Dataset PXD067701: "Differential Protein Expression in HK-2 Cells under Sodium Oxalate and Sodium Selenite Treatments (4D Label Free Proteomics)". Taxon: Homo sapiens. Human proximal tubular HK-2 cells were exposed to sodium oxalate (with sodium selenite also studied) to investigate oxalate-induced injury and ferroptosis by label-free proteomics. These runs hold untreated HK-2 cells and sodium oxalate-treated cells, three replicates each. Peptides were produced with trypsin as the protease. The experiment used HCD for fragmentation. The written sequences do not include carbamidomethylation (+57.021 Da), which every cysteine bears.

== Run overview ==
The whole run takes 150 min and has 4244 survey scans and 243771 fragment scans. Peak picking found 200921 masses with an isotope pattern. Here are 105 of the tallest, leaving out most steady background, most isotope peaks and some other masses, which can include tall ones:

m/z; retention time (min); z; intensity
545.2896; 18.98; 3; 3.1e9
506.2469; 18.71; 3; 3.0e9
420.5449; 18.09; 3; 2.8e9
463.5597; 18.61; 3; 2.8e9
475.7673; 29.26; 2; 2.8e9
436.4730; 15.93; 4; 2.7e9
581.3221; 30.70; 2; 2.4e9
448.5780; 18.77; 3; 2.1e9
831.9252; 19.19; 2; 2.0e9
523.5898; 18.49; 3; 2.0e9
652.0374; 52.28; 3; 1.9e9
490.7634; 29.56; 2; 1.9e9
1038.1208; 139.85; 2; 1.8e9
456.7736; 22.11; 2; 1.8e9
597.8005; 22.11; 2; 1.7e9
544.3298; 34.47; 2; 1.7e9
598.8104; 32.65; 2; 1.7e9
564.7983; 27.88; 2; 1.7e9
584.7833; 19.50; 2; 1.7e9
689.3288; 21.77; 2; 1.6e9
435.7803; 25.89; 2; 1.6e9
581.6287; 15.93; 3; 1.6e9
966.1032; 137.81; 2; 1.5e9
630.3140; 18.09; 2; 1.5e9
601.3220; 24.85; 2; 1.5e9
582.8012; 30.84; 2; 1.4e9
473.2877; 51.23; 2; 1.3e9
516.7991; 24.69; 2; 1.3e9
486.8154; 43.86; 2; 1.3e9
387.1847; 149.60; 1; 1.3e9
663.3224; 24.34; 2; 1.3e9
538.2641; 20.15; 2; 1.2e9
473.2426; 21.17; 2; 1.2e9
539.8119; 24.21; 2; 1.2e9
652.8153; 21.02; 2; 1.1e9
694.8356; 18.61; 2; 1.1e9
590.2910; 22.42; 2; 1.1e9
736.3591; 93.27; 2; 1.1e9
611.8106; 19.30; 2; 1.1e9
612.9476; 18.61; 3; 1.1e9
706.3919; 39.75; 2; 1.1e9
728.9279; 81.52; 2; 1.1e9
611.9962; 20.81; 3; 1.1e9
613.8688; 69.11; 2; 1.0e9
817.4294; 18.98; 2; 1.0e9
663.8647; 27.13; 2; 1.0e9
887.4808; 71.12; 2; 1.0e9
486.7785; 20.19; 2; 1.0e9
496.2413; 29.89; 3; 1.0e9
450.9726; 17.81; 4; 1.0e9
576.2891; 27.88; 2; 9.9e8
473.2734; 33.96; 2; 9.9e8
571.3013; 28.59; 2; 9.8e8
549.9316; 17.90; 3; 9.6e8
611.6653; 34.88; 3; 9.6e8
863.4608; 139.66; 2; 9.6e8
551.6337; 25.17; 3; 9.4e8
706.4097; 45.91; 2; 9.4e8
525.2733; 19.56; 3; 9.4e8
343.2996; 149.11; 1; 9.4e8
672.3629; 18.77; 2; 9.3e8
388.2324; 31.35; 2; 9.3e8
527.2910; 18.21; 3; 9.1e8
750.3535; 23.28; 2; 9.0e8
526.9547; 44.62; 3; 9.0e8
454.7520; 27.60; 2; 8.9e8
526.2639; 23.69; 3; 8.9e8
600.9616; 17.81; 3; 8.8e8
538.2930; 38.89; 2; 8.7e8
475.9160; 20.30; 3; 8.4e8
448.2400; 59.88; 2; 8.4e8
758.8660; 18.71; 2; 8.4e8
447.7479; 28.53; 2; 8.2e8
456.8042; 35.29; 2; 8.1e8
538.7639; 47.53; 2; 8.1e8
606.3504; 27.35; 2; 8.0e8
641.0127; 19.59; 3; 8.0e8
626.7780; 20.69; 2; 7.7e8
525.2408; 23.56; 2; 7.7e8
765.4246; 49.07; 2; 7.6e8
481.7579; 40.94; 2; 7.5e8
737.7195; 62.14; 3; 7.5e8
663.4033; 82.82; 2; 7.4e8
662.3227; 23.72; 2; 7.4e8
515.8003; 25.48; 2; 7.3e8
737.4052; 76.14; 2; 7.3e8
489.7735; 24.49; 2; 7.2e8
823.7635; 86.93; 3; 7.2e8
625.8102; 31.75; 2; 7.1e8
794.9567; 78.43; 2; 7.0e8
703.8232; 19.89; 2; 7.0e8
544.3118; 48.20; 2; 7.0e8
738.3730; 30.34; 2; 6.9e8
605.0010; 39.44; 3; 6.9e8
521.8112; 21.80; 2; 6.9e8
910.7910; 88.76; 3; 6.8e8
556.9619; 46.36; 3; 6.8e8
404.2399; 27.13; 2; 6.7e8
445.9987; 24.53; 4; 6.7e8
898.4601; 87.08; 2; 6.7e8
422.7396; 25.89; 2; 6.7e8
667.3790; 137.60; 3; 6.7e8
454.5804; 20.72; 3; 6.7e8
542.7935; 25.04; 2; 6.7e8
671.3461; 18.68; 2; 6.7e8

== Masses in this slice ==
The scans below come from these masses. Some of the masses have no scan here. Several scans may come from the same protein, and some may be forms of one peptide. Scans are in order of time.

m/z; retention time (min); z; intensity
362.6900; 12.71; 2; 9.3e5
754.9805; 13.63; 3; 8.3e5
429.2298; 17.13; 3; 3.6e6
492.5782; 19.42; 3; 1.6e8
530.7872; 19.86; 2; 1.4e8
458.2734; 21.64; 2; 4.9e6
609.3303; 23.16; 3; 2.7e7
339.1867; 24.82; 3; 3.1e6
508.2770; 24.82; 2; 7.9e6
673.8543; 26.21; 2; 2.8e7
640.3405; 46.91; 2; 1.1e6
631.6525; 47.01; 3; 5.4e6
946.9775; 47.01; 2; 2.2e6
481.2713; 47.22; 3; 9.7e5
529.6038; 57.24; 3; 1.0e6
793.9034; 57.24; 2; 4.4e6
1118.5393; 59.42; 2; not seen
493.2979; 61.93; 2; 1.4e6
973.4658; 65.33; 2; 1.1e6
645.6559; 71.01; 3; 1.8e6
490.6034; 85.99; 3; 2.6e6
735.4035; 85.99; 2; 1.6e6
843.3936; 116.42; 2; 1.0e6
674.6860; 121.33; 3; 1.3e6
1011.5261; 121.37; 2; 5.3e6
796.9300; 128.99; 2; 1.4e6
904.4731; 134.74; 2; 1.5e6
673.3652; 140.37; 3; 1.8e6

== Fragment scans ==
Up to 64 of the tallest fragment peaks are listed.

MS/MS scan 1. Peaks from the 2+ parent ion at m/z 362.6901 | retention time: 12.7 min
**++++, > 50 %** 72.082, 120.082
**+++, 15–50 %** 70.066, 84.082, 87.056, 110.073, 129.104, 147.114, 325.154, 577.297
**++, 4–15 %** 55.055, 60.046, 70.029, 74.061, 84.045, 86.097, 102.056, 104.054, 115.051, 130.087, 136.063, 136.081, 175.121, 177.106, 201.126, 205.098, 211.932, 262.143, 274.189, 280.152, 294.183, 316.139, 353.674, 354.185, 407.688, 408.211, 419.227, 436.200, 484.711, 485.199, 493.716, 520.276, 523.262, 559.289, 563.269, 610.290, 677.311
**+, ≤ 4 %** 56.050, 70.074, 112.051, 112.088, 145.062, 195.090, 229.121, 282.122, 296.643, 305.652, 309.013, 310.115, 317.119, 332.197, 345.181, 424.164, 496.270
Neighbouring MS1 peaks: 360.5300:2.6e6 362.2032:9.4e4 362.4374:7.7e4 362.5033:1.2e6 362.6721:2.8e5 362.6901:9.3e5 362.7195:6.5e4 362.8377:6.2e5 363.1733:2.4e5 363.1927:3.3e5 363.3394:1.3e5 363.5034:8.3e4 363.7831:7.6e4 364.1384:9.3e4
Proposed peptides:
- FGTSGQK (very strong, 98%)
Source protein: Epidermal growth factor receptor (EGFR, P00533)
Peak labels: 120.082 (Imm-F), 129.104 (y1-H2O), 147.114 (y1), 577.297 (y6), 84.082 (Imm-K-NH3), 130.087 (y1-NH3), 520.276 (y5), 177.106 (a2), 60.046 (Imm-S), 205.098 (b2), 559.289 (y6-H2O), 419.227 (y4), 74.061 (Imm-T), 84.045 (Imm-Q-NH3), 280.152 (y6-H2O^2+), 332.197 (y3)

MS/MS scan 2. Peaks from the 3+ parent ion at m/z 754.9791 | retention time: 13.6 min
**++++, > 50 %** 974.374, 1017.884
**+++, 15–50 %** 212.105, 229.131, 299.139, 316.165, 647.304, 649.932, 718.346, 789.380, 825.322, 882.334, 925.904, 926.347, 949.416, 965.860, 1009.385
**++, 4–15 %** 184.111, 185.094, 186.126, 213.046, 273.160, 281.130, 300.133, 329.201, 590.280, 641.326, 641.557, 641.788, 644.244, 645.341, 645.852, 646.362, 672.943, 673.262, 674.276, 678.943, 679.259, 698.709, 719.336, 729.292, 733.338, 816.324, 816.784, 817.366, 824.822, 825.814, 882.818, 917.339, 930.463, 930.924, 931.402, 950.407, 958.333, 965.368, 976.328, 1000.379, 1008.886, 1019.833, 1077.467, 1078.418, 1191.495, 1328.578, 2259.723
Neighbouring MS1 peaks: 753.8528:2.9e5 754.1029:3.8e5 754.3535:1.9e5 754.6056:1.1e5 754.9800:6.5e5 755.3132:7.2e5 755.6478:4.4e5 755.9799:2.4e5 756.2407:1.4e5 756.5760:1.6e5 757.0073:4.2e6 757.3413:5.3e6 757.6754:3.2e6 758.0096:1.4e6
Proposed peptides:
- GK(carb)SPSDCCHNQCAAGCTGPR (moderate, 70%)
- (carb)-GKSPSDCCHNQCAAGCTGPR (very weak, 20%)
Source protein: Epidermal growth factor receptor (EGFR, P00533)
Peak labels under the best match: 974.374 (y17^2+), 1017.884 (y18^2+), 229.131 (b2), 212.105 (b2-NH3), 299.139 (b3-NH3), 718.346 (y7), 316.165 (b3), 647.304 (y6), 949.416 (y9), 789.380 (y8), 1009.385 (y18-NH3^2+), 965.860 (y17-NH3^2+), 882.334 (y15^2+), 825.322 (y14^2+ isotope), 1077.467 (y10), 824.822 (y14^2+), 1191.495 (y11), 1008.886 (y18-H2O^2+), 1328.578 (y12), 965.368 (y17-H2O^2+), 185.094 (internal SP), 917.339 (b16^2+), 816.324 (y14-NH3^2+), 590.280 (y5), 931.402 (y9-H2O), 329.201 (y3)

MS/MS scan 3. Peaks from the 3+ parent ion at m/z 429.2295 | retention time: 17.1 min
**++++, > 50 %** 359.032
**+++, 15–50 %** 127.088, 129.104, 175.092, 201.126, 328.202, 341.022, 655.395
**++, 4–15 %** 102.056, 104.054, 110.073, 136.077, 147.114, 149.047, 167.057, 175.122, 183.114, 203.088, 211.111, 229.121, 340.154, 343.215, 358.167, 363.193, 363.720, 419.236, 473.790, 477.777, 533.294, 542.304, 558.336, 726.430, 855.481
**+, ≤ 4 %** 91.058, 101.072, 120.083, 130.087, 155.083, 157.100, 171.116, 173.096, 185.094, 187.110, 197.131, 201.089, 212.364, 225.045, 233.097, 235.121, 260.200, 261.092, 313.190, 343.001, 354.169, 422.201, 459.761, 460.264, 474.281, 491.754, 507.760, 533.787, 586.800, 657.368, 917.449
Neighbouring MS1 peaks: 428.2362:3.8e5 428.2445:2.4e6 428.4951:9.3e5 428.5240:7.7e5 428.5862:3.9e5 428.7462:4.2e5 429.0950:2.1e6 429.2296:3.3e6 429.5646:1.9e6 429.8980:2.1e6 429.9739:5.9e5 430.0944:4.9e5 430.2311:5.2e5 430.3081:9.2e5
Proposed peptides:
- AMEVEAPSKPAR (very strong, 99%)
Source protein: Uncharacterized protein C11orf98 (C11orf98, E9PRG8)
Peak labels: 655.395 (y6), 175.092 (a2), 328.202 (y6^2+), 363.720 (y7^2+), 855.481 (y8), 542.304 (y10^2+), 102.056 (Imm-E), 726.430 (y7), 533.294 (y10-H2O^2+), 203.088 (b2), 343.215 (y3), 477.777 (y9^2+), 340.154 (internal EVE-H2O), 104.054 (Imm-M), 175.122 (y1), 558.336 (y5), 358.167 (internal EVE), 419.236 (y8-H2O^2+), 313.190 (internal PSK), 533.787 (y10-NH3^2+)

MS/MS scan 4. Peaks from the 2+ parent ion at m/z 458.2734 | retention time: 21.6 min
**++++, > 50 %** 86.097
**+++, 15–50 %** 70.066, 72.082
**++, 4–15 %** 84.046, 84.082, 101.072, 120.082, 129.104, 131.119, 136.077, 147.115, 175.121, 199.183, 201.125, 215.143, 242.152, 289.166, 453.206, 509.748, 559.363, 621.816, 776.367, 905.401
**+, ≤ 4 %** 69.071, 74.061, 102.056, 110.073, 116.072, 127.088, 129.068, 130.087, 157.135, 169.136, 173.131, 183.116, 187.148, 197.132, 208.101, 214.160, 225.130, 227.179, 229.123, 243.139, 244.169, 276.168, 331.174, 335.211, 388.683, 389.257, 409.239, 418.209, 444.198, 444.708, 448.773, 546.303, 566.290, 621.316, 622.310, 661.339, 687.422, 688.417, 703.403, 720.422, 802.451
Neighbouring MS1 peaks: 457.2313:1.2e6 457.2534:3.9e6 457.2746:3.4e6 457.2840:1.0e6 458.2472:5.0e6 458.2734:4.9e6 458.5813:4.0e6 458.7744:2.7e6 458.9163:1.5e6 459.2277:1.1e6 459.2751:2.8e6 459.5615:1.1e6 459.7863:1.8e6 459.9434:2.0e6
Proposed peptides:
- IDQGLITR (strong, 85%)
Source protein: Uncharacterized protein C11orf98 (C11orf98, E9PRG8)
Peak labels: 86.097 (Imm-L/I), 175.121 (y1), 84.046 (Imm-Q-NH3), 101.072 (Imm-Q), 201.125 (a2), 559.363 (y5), 802.451 (y7), 687.422 (y6), 74.061 (Imm-T), 229.123 (b2), 276.168 (y2), 335.211 (y6-H2O^2+), 389.257 (y3)

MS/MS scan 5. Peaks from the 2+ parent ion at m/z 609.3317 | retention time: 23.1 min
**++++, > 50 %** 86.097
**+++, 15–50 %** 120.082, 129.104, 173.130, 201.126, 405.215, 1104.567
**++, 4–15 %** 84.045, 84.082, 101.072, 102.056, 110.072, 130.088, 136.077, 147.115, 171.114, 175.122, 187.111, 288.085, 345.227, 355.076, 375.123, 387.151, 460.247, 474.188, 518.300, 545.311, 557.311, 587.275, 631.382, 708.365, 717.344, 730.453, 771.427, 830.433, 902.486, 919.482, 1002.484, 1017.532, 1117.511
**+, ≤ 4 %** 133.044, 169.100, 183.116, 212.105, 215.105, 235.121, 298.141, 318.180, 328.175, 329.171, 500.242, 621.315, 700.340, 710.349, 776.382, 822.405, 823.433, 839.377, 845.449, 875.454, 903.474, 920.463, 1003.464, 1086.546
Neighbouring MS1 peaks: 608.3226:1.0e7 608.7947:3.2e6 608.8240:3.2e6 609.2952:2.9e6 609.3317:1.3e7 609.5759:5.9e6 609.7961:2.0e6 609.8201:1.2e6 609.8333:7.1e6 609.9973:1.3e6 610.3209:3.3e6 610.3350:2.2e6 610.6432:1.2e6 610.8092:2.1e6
Proposed peptides:
- ISDGDVIISGNK (very strong, 99%)
Source protein: Epidermal growth factor receptor (EGFR, P00533)
Peak labels: 86.097 (Imm-L/I), 129.104 (y1-H2O), 1104.567 (y11), 173.130 (a2), 201.126 (b2), 405.215 (y4), 1017.532 (y10), 518.300 (y5), 631.382 (y6), 84.082 (Imm-K-NH3), 147.115 (y1), 288.085 (internal DGD), 730.453 (y7), 587.275 (b6), 130.088 (y1-NH3), 187.111 (internal DV-CO), 215.105 (internal DV), 318.180 (y3), 298.141 (b3-H2O), 1086.546 (y11-H2O), 183.116 (b2-H2O)

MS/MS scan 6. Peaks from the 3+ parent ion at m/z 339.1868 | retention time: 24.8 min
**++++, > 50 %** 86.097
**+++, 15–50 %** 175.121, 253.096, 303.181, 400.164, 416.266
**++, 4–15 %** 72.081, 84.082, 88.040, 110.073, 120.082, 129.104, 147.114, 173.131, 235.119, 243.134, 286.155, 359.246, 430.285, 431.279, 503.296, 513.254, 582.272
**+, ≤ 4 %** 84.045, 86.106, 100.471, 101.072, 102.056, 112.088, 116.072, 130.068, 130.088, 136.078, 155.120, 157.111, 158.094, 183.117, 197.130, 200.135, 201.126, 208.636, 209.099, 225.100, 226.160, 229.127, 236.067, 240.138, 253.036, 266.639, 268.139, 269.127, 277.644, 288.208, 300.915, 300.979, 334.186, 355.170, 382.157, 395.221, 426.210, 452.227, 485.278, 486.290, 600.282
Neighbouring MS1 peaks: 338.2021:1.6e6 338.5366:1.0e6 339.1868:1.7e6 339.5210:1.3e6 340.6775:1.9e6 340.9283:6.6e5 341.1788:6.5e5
Proposed peptides:
- DHFLSLQR (very strong, 99%)
Source protein: Epidermal growth factor receptor (EGFR, P00533)
Peak labels: 86.097 (Imm-L/I), 303.181 (y2), 253.096 (b2), 400.164 (b3), 416.266 (y3), 175.121 (y1), 286.155 (y2-NH3), 120.082 (Imm-F), 503.296 (y4), 513.254 (b4), 110.073 (Imm-H), 582.272 (b5-H2O), 88.040 (a1), 173.131 (internal LS-CO), 84.045 (Imm-Q-NH3), 600.282 (b5), 201.126 (internal LS), 101.072 (Imm-Q), 382.157 (b3-H2O), 112.088 (Imm-R-NH3), 158.094 (y1-NH3), 225.100 (a2), 183.117 (internal LS-H2O), 208.636 (y3^2+), 157.111 (y1-H2O)

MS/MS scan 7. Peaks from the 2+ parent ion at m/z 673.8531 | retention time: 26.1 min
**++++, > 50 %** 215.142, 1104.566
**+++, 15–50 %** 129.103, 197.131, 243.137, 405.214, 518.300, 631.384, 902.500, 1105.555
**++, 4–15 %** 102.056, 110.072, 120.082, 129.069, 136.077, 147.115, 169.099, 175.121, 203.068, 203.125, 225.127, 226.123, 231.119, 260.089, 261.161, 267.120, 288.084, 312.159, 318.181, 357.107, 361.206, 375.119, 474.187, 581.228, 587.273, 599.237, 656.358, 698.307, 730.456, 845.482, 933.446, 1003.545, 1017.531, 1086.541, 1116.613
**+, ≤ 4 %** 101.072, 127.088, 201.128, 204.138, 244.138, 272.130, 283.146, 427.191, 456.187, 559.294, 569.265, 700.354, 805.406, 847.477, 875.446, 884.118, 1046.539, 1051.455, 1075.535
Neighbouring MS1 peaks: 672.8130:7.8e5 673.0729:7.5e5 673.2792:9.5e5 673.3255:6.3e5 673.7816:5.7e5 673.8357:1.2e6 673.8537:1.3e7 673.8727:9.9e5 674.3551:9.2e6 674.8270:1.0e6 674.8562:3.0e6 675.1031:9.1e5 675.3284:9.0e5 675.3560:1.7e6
Against scan 5, the neutral mass is about 129.04 Da heavier. The peaks in common include that scan's y1, y3, y4, y5, y6, y7, y10 and y11.
Proposed peptides:
- EISDGDVIISGNK (very strong, 99%)
Source protein: Epidermal growth factor receptor (EGFR, P00533)
Peak labels: 215.142 (a2), 1104.566 (y11), 405.214 (y4), 518.300 (y5), 631.384 (y6), 902.500 (y9), 129.103 (y1-H2O), 243.137 (b2), 730.456 (y7), 1017.531 (y10), 225.127 (b2-H2O), 375.119 (internal SDGD), 599.237 (b6-H2O), 318.181 (y3), 312.159 (b3-H2O), 147.115 (y1), 203.068 (internal SD), 845.482 (y8), 102.056 (a1), 698.307 (b7-H2O), 260.089 (internal SDG), 1086.541 (b11), 288.084 (internal DGD), 261.161 (y2), 427.191 (b4-H2O), 272.130 (internal GDV), 201.128 (internal IS)

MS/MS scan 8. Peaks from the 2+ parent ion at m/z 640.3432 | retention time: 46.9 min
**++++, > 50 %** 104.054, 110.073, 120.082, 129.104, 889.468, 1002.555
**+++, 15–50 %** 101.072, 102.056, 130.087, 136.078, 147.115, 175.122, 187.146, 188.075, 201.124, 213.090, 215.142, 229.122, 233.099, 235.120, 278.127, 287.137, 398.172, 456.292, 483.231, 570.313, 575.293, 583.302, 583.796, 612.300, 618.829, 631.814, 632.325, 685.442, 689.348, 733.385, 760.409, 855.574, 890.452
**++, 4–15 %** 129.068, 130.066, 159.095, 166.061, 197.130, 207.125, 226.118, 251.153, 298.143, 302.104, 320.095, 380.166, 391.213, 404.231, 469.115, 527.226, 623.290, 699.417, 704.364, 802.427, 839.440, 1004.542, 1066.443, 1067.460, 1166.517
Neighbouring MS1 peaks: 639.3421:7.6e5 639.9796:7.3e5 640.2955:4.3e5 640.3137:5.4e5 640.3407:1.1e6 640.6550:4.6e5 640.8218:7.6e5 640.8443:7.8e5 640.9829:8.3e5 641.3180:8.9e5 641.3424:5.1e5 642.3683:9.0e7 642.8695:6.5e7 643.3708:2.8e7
Proposed peptides:
- (carb)-PHLENVVLCR (moderate, 80%)
Source protein: Origin recognition complex subunit 5 (ORC5, O43913), if the peptide is right
Peak labels: 110.073 (Imm-H), 1002.555 (y8), 889.468 (y7), 175.122 (y1), 278.127 (b2), 570.313 (y9^2+), 102.056 (Imm-E), 631.814 (p-NH3^2+), 733.385 (b6), 760.409 (y6), 391.213 (b3)

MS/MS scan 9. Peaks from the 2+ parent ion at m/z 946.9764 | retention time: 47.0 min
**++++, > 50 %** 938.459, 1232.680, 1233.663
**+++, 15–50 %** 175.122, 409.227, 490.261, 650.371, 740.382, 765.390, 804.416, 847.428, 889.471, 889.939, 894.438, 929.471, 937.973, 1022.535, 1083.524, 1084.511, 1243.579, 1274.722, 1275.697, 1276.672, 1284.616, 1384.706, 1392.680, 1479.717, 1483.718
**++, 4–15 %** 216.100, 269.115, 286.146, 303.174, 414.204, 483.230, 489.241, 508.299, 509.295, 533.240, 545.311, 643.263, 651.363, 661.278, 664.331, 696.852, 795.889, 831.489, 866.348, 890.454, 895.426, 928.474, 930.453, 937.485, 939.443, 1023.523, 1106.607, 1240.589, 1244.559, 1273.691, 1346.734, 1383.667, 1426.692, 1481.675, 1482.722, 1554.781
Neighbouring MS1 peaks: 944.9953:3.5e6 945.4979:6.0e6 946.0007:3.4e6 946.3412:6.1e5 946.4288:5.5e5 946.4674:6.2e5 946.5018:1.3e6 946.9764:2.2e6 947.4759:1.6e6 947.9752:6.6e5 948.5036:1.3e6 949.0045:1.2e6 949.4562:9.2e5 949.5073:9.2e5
Proposed peptides:
- N(deam)GLQSCPIKEDSFLQR (strong, 95%)
Source protein: Epidermal growth factor receptor (EGFR, P00533)
Peak labels: 1232.680 (y10), 938.459 (p-NH3^2+), 937.973 (p-H2O^2+), 1479.717 (y12), 650.371 (y5), 889.471 (y15^2+), 1022.535 (y8), 894.438 (y7), 1392.680 (y11), 175.122 (y1), 1243.579 (b11), 804.416 (y13^2+), 765.390 (y6), 740.382 (y12^2+), 286.146 (y2-NH3), 414.204 (b4), 795.889 (b14^2+), 303.174 (y2), 643.263 (b6-H2O), 216.100 (internal QS), 696.852 (y11^2+), 269.115 (b3-NH3), 661.278 (b6), 483.230 (b5-H2O)

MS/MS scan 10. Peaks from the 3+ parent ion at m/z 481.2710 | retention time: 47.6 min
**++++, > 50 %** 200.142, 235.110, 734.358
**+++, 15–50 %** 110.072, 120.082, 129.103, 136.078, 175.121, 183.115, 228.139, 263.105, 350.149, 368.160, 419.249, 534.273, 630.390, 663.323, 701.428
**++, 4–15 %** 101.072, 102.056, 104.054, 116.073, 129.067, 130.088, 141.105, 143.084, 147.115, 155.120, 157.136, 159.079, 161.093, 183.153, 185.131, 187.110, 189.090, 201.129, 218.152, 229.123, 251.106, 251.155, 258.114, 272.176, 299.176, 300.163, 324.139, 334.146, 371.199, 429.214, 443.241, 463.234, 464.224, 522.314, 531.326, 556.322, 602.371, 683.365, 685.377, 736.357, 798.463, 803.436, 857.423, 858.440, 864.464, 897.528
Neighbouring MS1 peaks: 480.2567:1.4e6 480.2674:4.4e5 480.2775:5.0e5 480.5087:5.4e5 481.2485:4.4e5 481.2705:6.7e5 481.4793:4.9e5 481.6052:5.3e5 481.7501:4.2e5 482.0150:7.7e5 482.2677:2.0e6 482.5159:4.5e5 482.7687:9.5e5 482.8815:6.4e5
Proposed peptides:
- STGAEVVLYHLPR (strong, 85%)
Source protein: Regulator of MON1-CCZ1 complex (RMC1, Q96DM3)
Peak labels: 175.121 (y1), 136.078 (Imm-Y), 110.072 (Imm-H), 685.377 (y5), 798.463 (y6), 161.093 (a2), 897.528 (y7), 102.056 (Imm-E), 522.314 (y4), 189.090 (b2), 272.176 (y2)

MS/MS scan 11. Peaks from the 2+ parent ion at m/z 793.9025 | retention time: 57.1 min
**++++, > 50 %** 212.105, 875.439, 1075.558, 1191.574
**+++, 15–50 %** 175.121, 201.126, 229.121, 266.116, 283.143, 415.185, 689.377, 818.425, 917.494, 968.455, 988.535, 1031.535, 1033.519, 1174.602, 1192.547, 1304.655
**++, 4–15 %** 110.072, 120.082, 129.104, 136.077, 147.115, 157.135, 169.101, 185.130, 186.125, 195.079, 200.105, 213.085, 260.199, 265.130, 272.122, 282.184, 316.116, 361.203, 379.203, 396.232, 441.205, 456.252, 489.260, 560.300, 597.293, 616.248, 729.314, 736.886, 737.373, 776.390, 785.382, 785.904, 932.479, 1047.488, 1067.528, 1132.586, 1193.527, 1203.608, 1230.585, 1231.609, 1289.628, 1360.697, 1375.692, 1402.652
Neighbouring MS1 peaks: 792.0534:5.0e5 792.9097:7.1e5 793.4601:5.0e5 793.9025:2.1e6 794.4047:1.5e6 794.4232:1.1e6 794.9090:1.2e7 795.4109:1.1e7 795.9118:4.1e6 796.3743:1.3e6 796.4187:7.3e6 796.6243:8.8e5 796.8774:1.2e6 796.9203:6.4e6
Proposed peptides:
- NPALCNVESIQWR (very strong, 99%)
Source protein: Epidermal growth factor receptor (EGFR, P00533)
Peak labels: 1191.574 (y9), 212.105 (b2), 1304.655 (y10), 818.425 (y6), 283.143 (b3), 1031.535 (y8), 175.121 (y1), 689.377 (y5), 266.116 (b3-NH3), 917.494 (y7), 489.260 (y3), 396.232 (b4), 1375.692 (y11), 736.886 (y12^2+), 265.130 (b3-H2O), 195.079 (b2-NH3), 282.184 (internal PAL), 379.203 (b4-NH3), 361.203 (y2), 785.382 (p-NH3^2+)

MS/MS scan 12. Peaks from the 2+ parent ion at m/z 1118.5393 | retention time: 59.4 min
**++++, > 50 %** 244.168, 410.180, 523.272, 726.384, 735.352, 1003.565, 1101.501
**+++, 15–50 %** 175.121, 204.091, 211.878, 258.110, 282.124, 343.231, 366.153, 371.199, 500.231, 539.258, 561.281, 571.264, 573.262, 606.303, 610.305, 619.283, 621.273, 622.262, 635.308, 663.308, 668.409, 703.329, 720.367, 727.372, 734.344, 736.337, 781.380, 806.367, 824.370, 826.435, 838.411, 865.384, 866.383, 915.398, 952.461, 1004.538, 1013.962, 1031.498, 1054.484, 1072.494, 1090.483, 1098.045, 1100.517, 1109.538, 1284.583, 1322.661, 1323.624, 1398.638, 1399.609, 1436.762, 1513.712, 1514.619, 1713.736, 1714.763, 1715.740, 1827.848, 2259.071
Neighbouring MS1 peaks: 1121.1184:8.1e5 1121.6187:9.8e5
Proposed peptides:
- GSHQISLDNPDYQQDFFPK (very strong, 99%)
Source protein: Epidermal growth factor receptor (EGFR, P00533)
Peak labels: 410.180 (b4), 523.272 (b5), 244.168 (y2), 1284.583 (y10), 1398.638 (y11), 282.124 (b3), 952.461 (b9), 838.411 (b8), 1072.494 (y8), 1109.538 (p-H2O^2+), 1031.498 (b10-H2O), 781.380 (y6), 1054.484 (y8-H2O), 610.305 (b6), 635.308 (y5-H2O)

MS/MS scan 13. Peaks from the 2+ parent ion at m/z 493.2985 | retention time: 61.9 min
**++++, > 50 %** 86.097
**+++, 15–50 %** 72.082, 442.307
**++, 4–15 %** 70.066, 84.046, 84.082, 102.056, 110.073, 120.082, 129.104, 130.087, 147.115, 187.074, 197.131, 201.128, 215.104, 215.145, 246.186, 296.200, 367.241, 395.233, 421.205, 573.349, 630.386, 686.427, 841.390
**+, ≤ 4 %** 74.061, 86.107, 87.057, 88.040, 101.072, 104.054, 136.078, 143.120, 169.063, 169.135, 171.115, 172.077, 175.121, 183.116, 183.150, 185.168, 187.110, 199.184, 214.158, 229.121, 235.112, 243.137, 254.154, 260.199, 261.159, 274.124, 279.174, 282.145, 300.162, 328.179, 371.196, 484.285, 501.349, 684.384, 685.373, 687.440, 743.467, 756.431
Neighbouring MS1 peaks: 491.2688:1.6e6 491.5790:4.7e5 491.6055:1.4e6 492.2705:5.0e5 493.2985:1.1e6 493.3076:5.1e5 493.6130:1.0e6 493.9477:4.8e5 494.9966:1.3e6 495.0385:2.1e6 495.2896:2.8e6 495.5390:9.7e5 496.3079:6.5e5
Proposed peptides: none found

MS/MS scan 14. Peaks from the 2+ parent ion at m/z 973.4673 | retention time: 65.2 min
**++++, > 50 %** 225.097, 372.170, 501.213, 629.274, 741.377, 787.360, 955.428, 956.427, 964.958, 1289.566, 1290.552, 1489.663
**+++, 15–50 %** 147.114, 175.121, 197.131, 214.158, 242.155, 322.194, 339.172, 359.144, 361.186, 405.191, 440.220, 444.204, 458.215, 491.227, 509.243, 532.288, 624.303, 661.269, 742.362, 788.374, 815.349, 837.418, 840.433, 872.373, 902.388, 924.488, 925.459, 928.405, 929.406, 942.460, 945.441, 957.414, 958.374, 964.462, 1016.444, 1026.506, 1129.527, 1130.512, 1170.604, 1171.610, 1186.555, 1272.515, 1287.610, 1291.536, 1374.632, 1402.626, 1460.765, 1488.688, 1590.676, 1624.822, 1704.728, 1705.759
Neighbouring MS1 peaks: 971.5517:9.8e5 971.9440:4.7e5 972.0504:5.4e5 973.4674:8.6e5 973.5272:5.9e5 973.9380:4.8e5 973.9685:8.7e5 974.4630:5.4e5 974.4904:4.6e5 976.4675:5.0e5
Proposed peptides:
- PTCVNSTFDSPAHWAQK (weak, 50%)
Source protein: Epidermal growth factor receptor (EGFR, P00533), if the peptide is right
Peak labels: 1488.688 (y13), 359.144 (b3), 1287.610 (y11), 532.288 (y4), 1186.555 (y10), 458.215 (b4), 1374.632 (y12), 147.114 (y1)

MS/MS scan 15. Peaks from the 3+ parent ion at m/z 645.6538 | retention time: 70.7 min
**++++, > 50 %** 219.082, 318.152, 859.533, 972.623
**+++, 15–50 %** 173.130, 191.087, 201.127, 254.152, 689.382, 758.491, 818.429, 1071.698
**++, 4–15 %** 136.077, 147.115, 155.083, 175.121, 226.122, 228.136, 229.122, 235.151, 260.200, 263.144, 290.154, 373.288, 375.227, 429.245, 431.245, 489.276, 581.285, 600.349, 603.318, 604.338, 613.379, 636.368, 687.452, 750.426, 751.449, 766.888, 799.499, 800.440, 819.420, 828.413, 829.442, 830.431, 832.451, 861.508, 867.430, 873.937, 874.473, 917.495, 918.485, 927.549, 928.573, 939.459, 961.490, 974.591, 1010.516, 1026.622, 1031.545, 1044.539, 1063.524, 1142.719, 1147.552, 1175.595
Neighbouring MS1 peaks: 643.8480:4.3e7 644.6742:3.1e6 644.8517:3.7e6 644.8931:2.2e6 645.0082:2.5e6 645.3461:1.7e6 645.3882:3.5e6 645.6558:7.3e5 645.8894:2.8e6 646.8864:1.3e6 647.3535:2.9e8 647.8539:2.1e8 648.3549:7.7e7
Compared with scan 11, the neutral mass is about 348.15 Da heavier. Recurring here: scan 11's y1, y5, y6, y7 and y8.
Proposed peptides:
- FSNNPALCNVESIQWR (strong, 90%)
Source protein: Epidermal growth factor receptor (EGFR, P00533)
Peak labels: 818.429 (y6), 689.382 (y5), 175.121 (y1), 917.495 (y7), 1031.545 (y8)

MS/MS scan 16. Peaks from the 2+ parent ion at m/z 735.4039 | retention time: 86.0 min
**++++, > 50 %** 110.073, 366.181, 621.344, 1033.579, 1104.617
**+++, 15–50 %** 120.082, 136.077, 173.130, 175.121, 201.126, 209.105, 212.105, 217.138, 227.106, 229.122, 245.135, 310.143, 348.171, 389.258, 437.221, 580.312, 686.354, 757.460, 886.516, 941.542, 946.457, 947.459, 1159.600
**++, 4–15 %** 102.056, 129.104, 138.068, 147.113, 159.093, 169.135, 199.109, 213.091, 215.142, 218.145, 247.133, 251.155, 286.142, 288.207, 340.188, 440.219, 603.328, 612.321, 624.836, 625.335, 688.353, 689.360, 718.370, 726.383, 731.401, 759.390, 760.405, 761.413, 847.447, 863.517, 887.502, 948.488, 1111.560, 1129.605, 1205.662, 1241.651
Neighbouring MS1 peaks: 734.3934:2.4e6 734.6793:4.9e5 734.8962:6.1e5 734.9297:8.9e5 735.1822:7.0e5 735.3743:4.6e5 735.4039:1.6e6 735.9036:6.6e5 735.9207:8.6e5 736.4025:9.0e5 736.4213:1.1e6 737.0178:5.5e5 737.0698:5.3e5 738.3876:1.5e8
Proposed peptides:
- DLHAFENLEIIR (very strong, 99%)
Source protein: Epidermal growth factor receptor (EGFR, P00533)
Peak labels: 1104.617 (y9), 110.073 (Imm-H), 1033.579 (y8), 366.181 (b3), 621.344 (y10^2+), 120.082 (Imm-F), 201.126 (a2), 886.516 (y7), 175.121 (y1), 209.105 (internal HA), 437.221 (b4), 229.122 (b2), 348.171 (b3-H2O), 757.460 (y6), 726.383 (p-H2O^2+), 102.056 (Imm-E), 251.155 (internal LH), 288.207 (y2)

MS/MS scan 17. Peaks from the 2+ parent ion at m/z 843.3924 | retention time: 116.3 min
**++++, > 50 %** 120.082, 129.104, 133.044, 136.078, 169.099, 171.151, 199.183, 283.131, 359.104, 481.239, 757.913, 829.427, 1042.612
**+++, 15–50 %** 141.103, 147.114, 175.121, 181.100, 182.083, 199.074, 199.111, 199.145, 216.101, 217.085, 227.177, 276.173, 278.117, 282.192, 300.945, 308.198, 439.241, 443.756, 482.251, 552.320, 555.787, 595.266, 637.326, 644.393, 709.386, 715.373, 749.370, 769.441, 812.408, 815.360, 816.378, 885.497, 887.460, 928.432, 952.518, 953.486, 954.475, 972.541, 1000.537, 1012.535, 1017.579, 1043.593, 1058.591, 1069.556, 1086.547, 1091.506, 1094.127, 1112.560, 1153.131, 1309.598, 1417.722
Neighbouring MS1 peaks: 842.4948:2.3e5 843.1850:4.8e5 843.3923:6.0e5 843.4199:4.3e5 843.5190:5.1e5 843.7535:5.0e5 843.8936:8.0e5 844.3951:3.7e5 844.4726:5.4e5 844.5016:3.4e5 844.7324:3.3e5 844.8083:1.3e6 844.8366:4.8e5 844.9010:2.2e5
Proposed peptides:
- DTCPPLMLYNPTTY (strong, 85%)
Source protein: Epidermal growth factor receptor (EGFR, P00533)
Peak labels: 133.044 (Imm-C(cam)), 481.239 (y4), 283.131 (y2), 136.078 (Imm-Y), 359.104 (b3-H2O), 439.241 (internal PPLM), 308.198 (internal PPL), 815.360 (b7), 928.432 (b8), 182.083 (y1), 199.074 (b2-H2O), 595.266 (y5), 217.085 (b2), 1091.506 (b9)

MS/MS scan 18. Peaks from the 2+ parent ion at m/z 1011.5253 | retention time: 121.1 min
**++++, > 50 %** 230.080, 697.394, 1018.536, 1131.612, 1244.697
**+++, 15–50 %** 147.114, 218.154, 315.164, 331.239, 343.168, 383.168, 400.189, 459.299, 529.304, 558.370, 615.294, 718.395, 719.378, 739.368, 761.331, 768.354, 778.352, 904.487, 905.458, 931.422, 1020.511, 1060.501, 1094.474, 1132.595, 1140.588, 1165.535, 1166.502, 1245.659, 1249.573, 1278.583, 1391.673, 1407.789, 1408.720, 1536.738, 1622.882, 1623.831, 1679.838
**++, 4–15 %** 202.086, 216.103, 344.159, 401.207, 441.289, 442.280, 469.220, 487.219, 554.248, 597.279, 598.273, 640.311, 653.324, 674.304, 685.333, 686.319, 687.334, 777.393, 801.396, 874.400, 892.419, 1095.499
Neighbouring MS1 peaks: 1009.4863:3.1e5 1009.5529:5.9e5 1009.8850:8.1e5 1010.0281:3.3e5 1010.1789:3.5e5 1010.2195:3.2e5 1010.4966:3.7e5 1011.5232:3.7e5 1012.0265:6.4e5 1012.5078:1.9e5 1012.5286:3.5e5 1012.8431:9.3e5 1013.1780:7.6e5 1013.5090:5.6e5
Proposed peptides:
- DNIGSQYLLNWCVQIAK (very strong, 99%)
Source protein: Epidermal growth factor receptor (EGFR, P00533)
Peak labels: 230.080 (b2), 1018.536 (y8), 1131.612 (y9), 1244.697 (y10), 1407.789 (y11), 718.395 (y6), 904.487 (y7), 459.299 (y4), 218.154 (y2), 147.114 (y1), 761.331 (b7-NH3), 331.239 (y3), 343.168 (b3), 315.164 (a3), 558.370 (y5), 400.189 (b4), 1622.882 (y13), 778.352 (b7), 383.168 (b4-NH3), 597.279 (b6-H2O), 874.400 (b8-NH3), 442.280 (y4-NH3), 202.086 (a2), 487.219 (b5), 441.289 (y4-H2O)

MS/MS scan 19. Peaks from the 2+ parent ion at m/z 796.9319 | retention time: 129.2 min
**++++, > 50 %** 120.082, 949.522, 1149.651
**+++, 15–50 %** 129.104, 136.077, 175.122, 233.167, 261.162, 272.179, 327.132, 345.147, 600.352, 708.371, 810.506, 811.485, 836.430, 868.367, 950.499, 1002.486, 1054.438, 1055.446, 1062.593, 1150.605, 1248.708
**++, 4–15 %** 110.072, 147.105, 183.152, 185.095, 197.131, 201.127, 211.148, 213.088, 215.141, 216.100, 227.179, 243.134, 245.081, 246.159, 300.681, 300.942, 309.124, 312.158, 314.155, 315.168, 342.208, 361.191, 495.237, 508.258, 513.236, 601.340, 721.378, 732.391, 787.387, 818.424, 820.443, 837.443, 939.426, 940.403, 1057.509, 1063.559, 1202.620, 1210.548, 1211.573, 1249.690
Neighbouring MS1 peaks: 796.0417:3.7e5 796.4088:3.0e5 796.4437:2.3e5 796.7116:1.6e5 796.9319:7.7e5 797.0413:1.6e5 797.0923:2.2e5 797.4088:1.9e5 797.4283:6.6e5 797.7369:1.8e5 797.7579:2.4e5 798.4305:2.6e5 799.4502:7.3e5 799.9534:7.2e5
Proposed peptides:
- ESQVSILQSLFGER (very strong, 99%)
Source protein: Origin recognition complex subunit 5 (ORC5, O43913)
Peak labels: 120.082 (Imm-F), 1149.651 (y10), 949.522 (y8), 327.132 (b3-H2O), 836.430 (y7), 175.122 (y1), 1062.593 (y9), 708.371 (y6), 345.147 (b3), 1248.708 (y11), 732.391 (y13^2+), 513.236 (b5-H2O), 508.258 (y4), 361.191 (y3), 818.424 (y7-H2O), 315.168 (internal SQV)

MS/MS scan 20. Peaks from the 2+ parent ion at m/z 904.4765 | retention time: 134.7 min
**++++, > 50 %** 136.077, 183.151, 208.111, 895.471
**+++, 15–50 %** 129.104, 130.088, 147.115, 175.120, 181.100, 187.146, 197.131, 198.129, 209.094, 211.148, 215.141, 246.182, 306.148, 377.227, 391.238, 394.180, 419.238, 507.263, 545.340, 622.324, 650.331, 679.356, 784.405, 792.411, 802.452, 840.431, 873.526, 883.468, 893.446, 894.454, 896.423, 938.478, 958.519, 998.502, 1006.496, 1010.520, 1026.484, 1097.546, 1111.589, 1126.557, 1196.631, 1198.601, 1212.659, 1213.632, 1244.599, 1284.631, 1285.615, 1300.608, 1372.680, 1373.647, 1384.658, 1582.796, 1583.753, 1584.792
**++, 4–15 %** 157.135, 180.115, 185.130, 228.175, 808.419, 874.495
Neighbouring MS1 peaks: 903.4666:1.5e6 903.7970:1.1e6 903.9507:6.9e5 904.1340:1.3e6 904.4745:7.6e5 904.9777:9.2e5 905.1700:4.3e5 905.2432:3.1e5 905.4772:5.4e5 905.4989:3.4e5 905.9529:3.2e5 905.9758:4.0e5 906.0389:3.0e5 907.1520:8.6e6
Proposed peptides:
- QPPICTIDVYMIMVK (very strong, 99%)
Source protein: Epidermal growth factor receptor (EGFR, P00533) (or a close relative)
Peak labels: 895.471 (p-H2O^2+), 136.077 (Imm-Y), 208.111 (b2-H2O), 147.115 (y1), 1372.680 (y11), 209.094 (b2-NH3), 1212.659 (y10), 377.227 (y3), 1582.796 (y13), 1111.589 (y9), 129.104 (y1-H2O), 998.502 (y8), 1300.608 (b11-H2O), 792.411 (b7-H2O), 246.182 (y2), 784.405 (y6), 394.180 (internal VYM), 306.148 (b3-NH3), 840.431 (y14^2+), 883.468 (y7), 130.088 (y1-NH3), 1006.496 (b9-H2O), 507.263 (internal VYMI)

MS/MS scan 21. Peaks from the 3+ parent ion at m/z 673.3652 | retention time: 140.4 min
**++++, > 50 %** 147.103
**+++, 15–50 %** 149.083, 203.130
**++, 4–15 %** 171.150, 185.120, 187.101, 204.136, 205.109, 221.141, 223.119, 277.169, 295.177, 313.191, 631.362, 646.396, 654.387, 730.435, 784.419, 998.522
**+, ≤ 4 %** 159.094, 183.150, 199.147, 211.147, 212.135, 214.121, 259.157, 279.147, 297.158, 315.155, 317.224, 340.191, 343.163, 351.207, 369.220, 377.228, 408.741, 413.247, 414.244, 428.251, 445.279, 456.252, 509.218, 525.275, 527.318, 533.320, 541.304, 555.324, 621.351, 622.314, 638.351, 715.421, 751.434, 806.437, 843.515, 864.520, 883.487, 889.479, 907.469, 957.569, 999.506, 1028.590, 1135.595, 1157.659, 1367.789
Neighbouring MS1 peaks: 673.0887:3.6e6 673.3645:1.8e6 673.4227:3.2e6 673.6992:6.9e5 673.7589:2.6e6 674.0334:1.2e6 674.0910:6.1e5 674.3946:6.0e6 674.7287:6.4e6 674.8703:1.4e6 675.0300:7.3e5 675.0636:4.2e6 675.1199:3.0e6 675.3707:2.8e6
Compared with scan 20, this peptide measures about 210.14 Da heavier. Recurring here: that scan's y3, y6, y7 and y8.
Proposed peptides:
- LPQPPICTIDVYMIMVK (strong, 90%)
Source protein: Epidermal growth factor receptor (EGFR, P00533) (or a close relative)
Peak labels: 998.522 (y8), 784.419 (y6), 646.396 (b6), 907.469 (b8), 183.150 (a2), 1135.595 (b10), 377.228 (y3), 621.351 (y5), 533.320 (b5), 889.479 (b8-H2O), 883.487 (y7), 806.437 (b7), 211.147 (b2)

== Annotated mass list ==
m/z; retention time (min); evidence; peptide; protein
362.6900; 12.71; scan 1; FGTSGQK; EGFR
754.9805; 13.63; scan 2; GK(carb)SPSDCCHNQCAAGCTGPR (site uncertain); EGFR
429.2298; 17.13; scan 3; AMEVEAPSKPAR; C11orf98
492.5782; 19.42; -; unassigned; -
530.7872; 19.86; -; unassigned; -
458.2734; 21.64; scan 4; IDQGLITR; C11orf98
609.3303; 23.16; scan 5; ISDGDVIISGNK; EGFR
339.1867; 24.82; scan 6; DHFLSLQR; EGFR
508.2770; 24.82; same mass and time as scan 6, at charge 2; DHFLSLQR; EGFR
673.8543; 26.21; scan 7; EISDGDVIISGNK; EGFR
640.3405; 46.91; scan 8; (carb)-PHLENVVLCR (uncertain); ORC5, if the peptide is right
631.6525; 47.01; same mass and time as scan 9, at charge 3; N(deam)GLQSCPIKEDSFLQR; EGFR
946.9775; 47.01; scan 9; N(deam)GLQSCPIKEDSFLQR; EGFR
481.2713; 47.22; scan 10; STGAEVVLYHLPR; RMC1
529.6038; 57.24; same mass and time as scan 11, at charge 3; NPALCNVESIQWR; EGFR
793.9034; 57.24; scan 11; NPALCNVESIQWR; EGFR
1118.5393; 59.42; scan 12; GSHQISLDNPDYQQDFFPK; EGFR
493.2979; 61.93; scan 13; unassigned; -
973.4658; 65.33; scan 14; PTCVNSTFDSPAHWAQK (only a guess); EGFR, if the peptide is right
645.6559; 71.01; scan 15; FSNNPALCNVESIQWR; EGFR
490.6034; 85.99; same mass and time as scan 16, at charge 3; DLHAFENLEIIR; EGFR
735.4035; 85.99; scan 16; DLHAFENLEIIR; EGFR
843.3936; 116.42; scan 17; DTCPPLMLYNPTTY; EGFR
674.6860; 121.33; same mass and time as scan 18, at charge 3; DNIGSQYLLNWCVQIAK; EGFR
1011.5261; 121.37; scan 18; DNIGSQYLLNWCVQIAK; EGFR
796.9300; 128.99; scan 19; ESQVSILQSLFGER; ORC5
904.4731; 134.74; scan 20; QPPICTIDVYMIMVK; EGFR (or a close relative)
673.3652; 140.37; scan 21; LPQPPICTIDVYMIMVK; EGFR (or a close relative)

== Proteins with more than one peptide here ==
- Scans 1, 2, 5, 6, 7, 9, 11, 12, 15, 16, 17, 18, 20 and 21: 14 peptides of Epidermal growth factor receptor (EGFR, P00533). These scans cover residues 46-53, 150-165, 225-244, 262-275, 416-427, 455-467, 481-487, 807-823, 933-949, 1053-1068 and 1161-1179 of its 1210 residues. 2 of the peptides could also come from a close relative. Scan 14 may belong here too.
- Scans 3 and 4: 2 peptides of Uncharacterized protein C11orf98 (C11orf98, E9PRG8). These scans cover residues 41-48 and 85-96 of its 123 residues.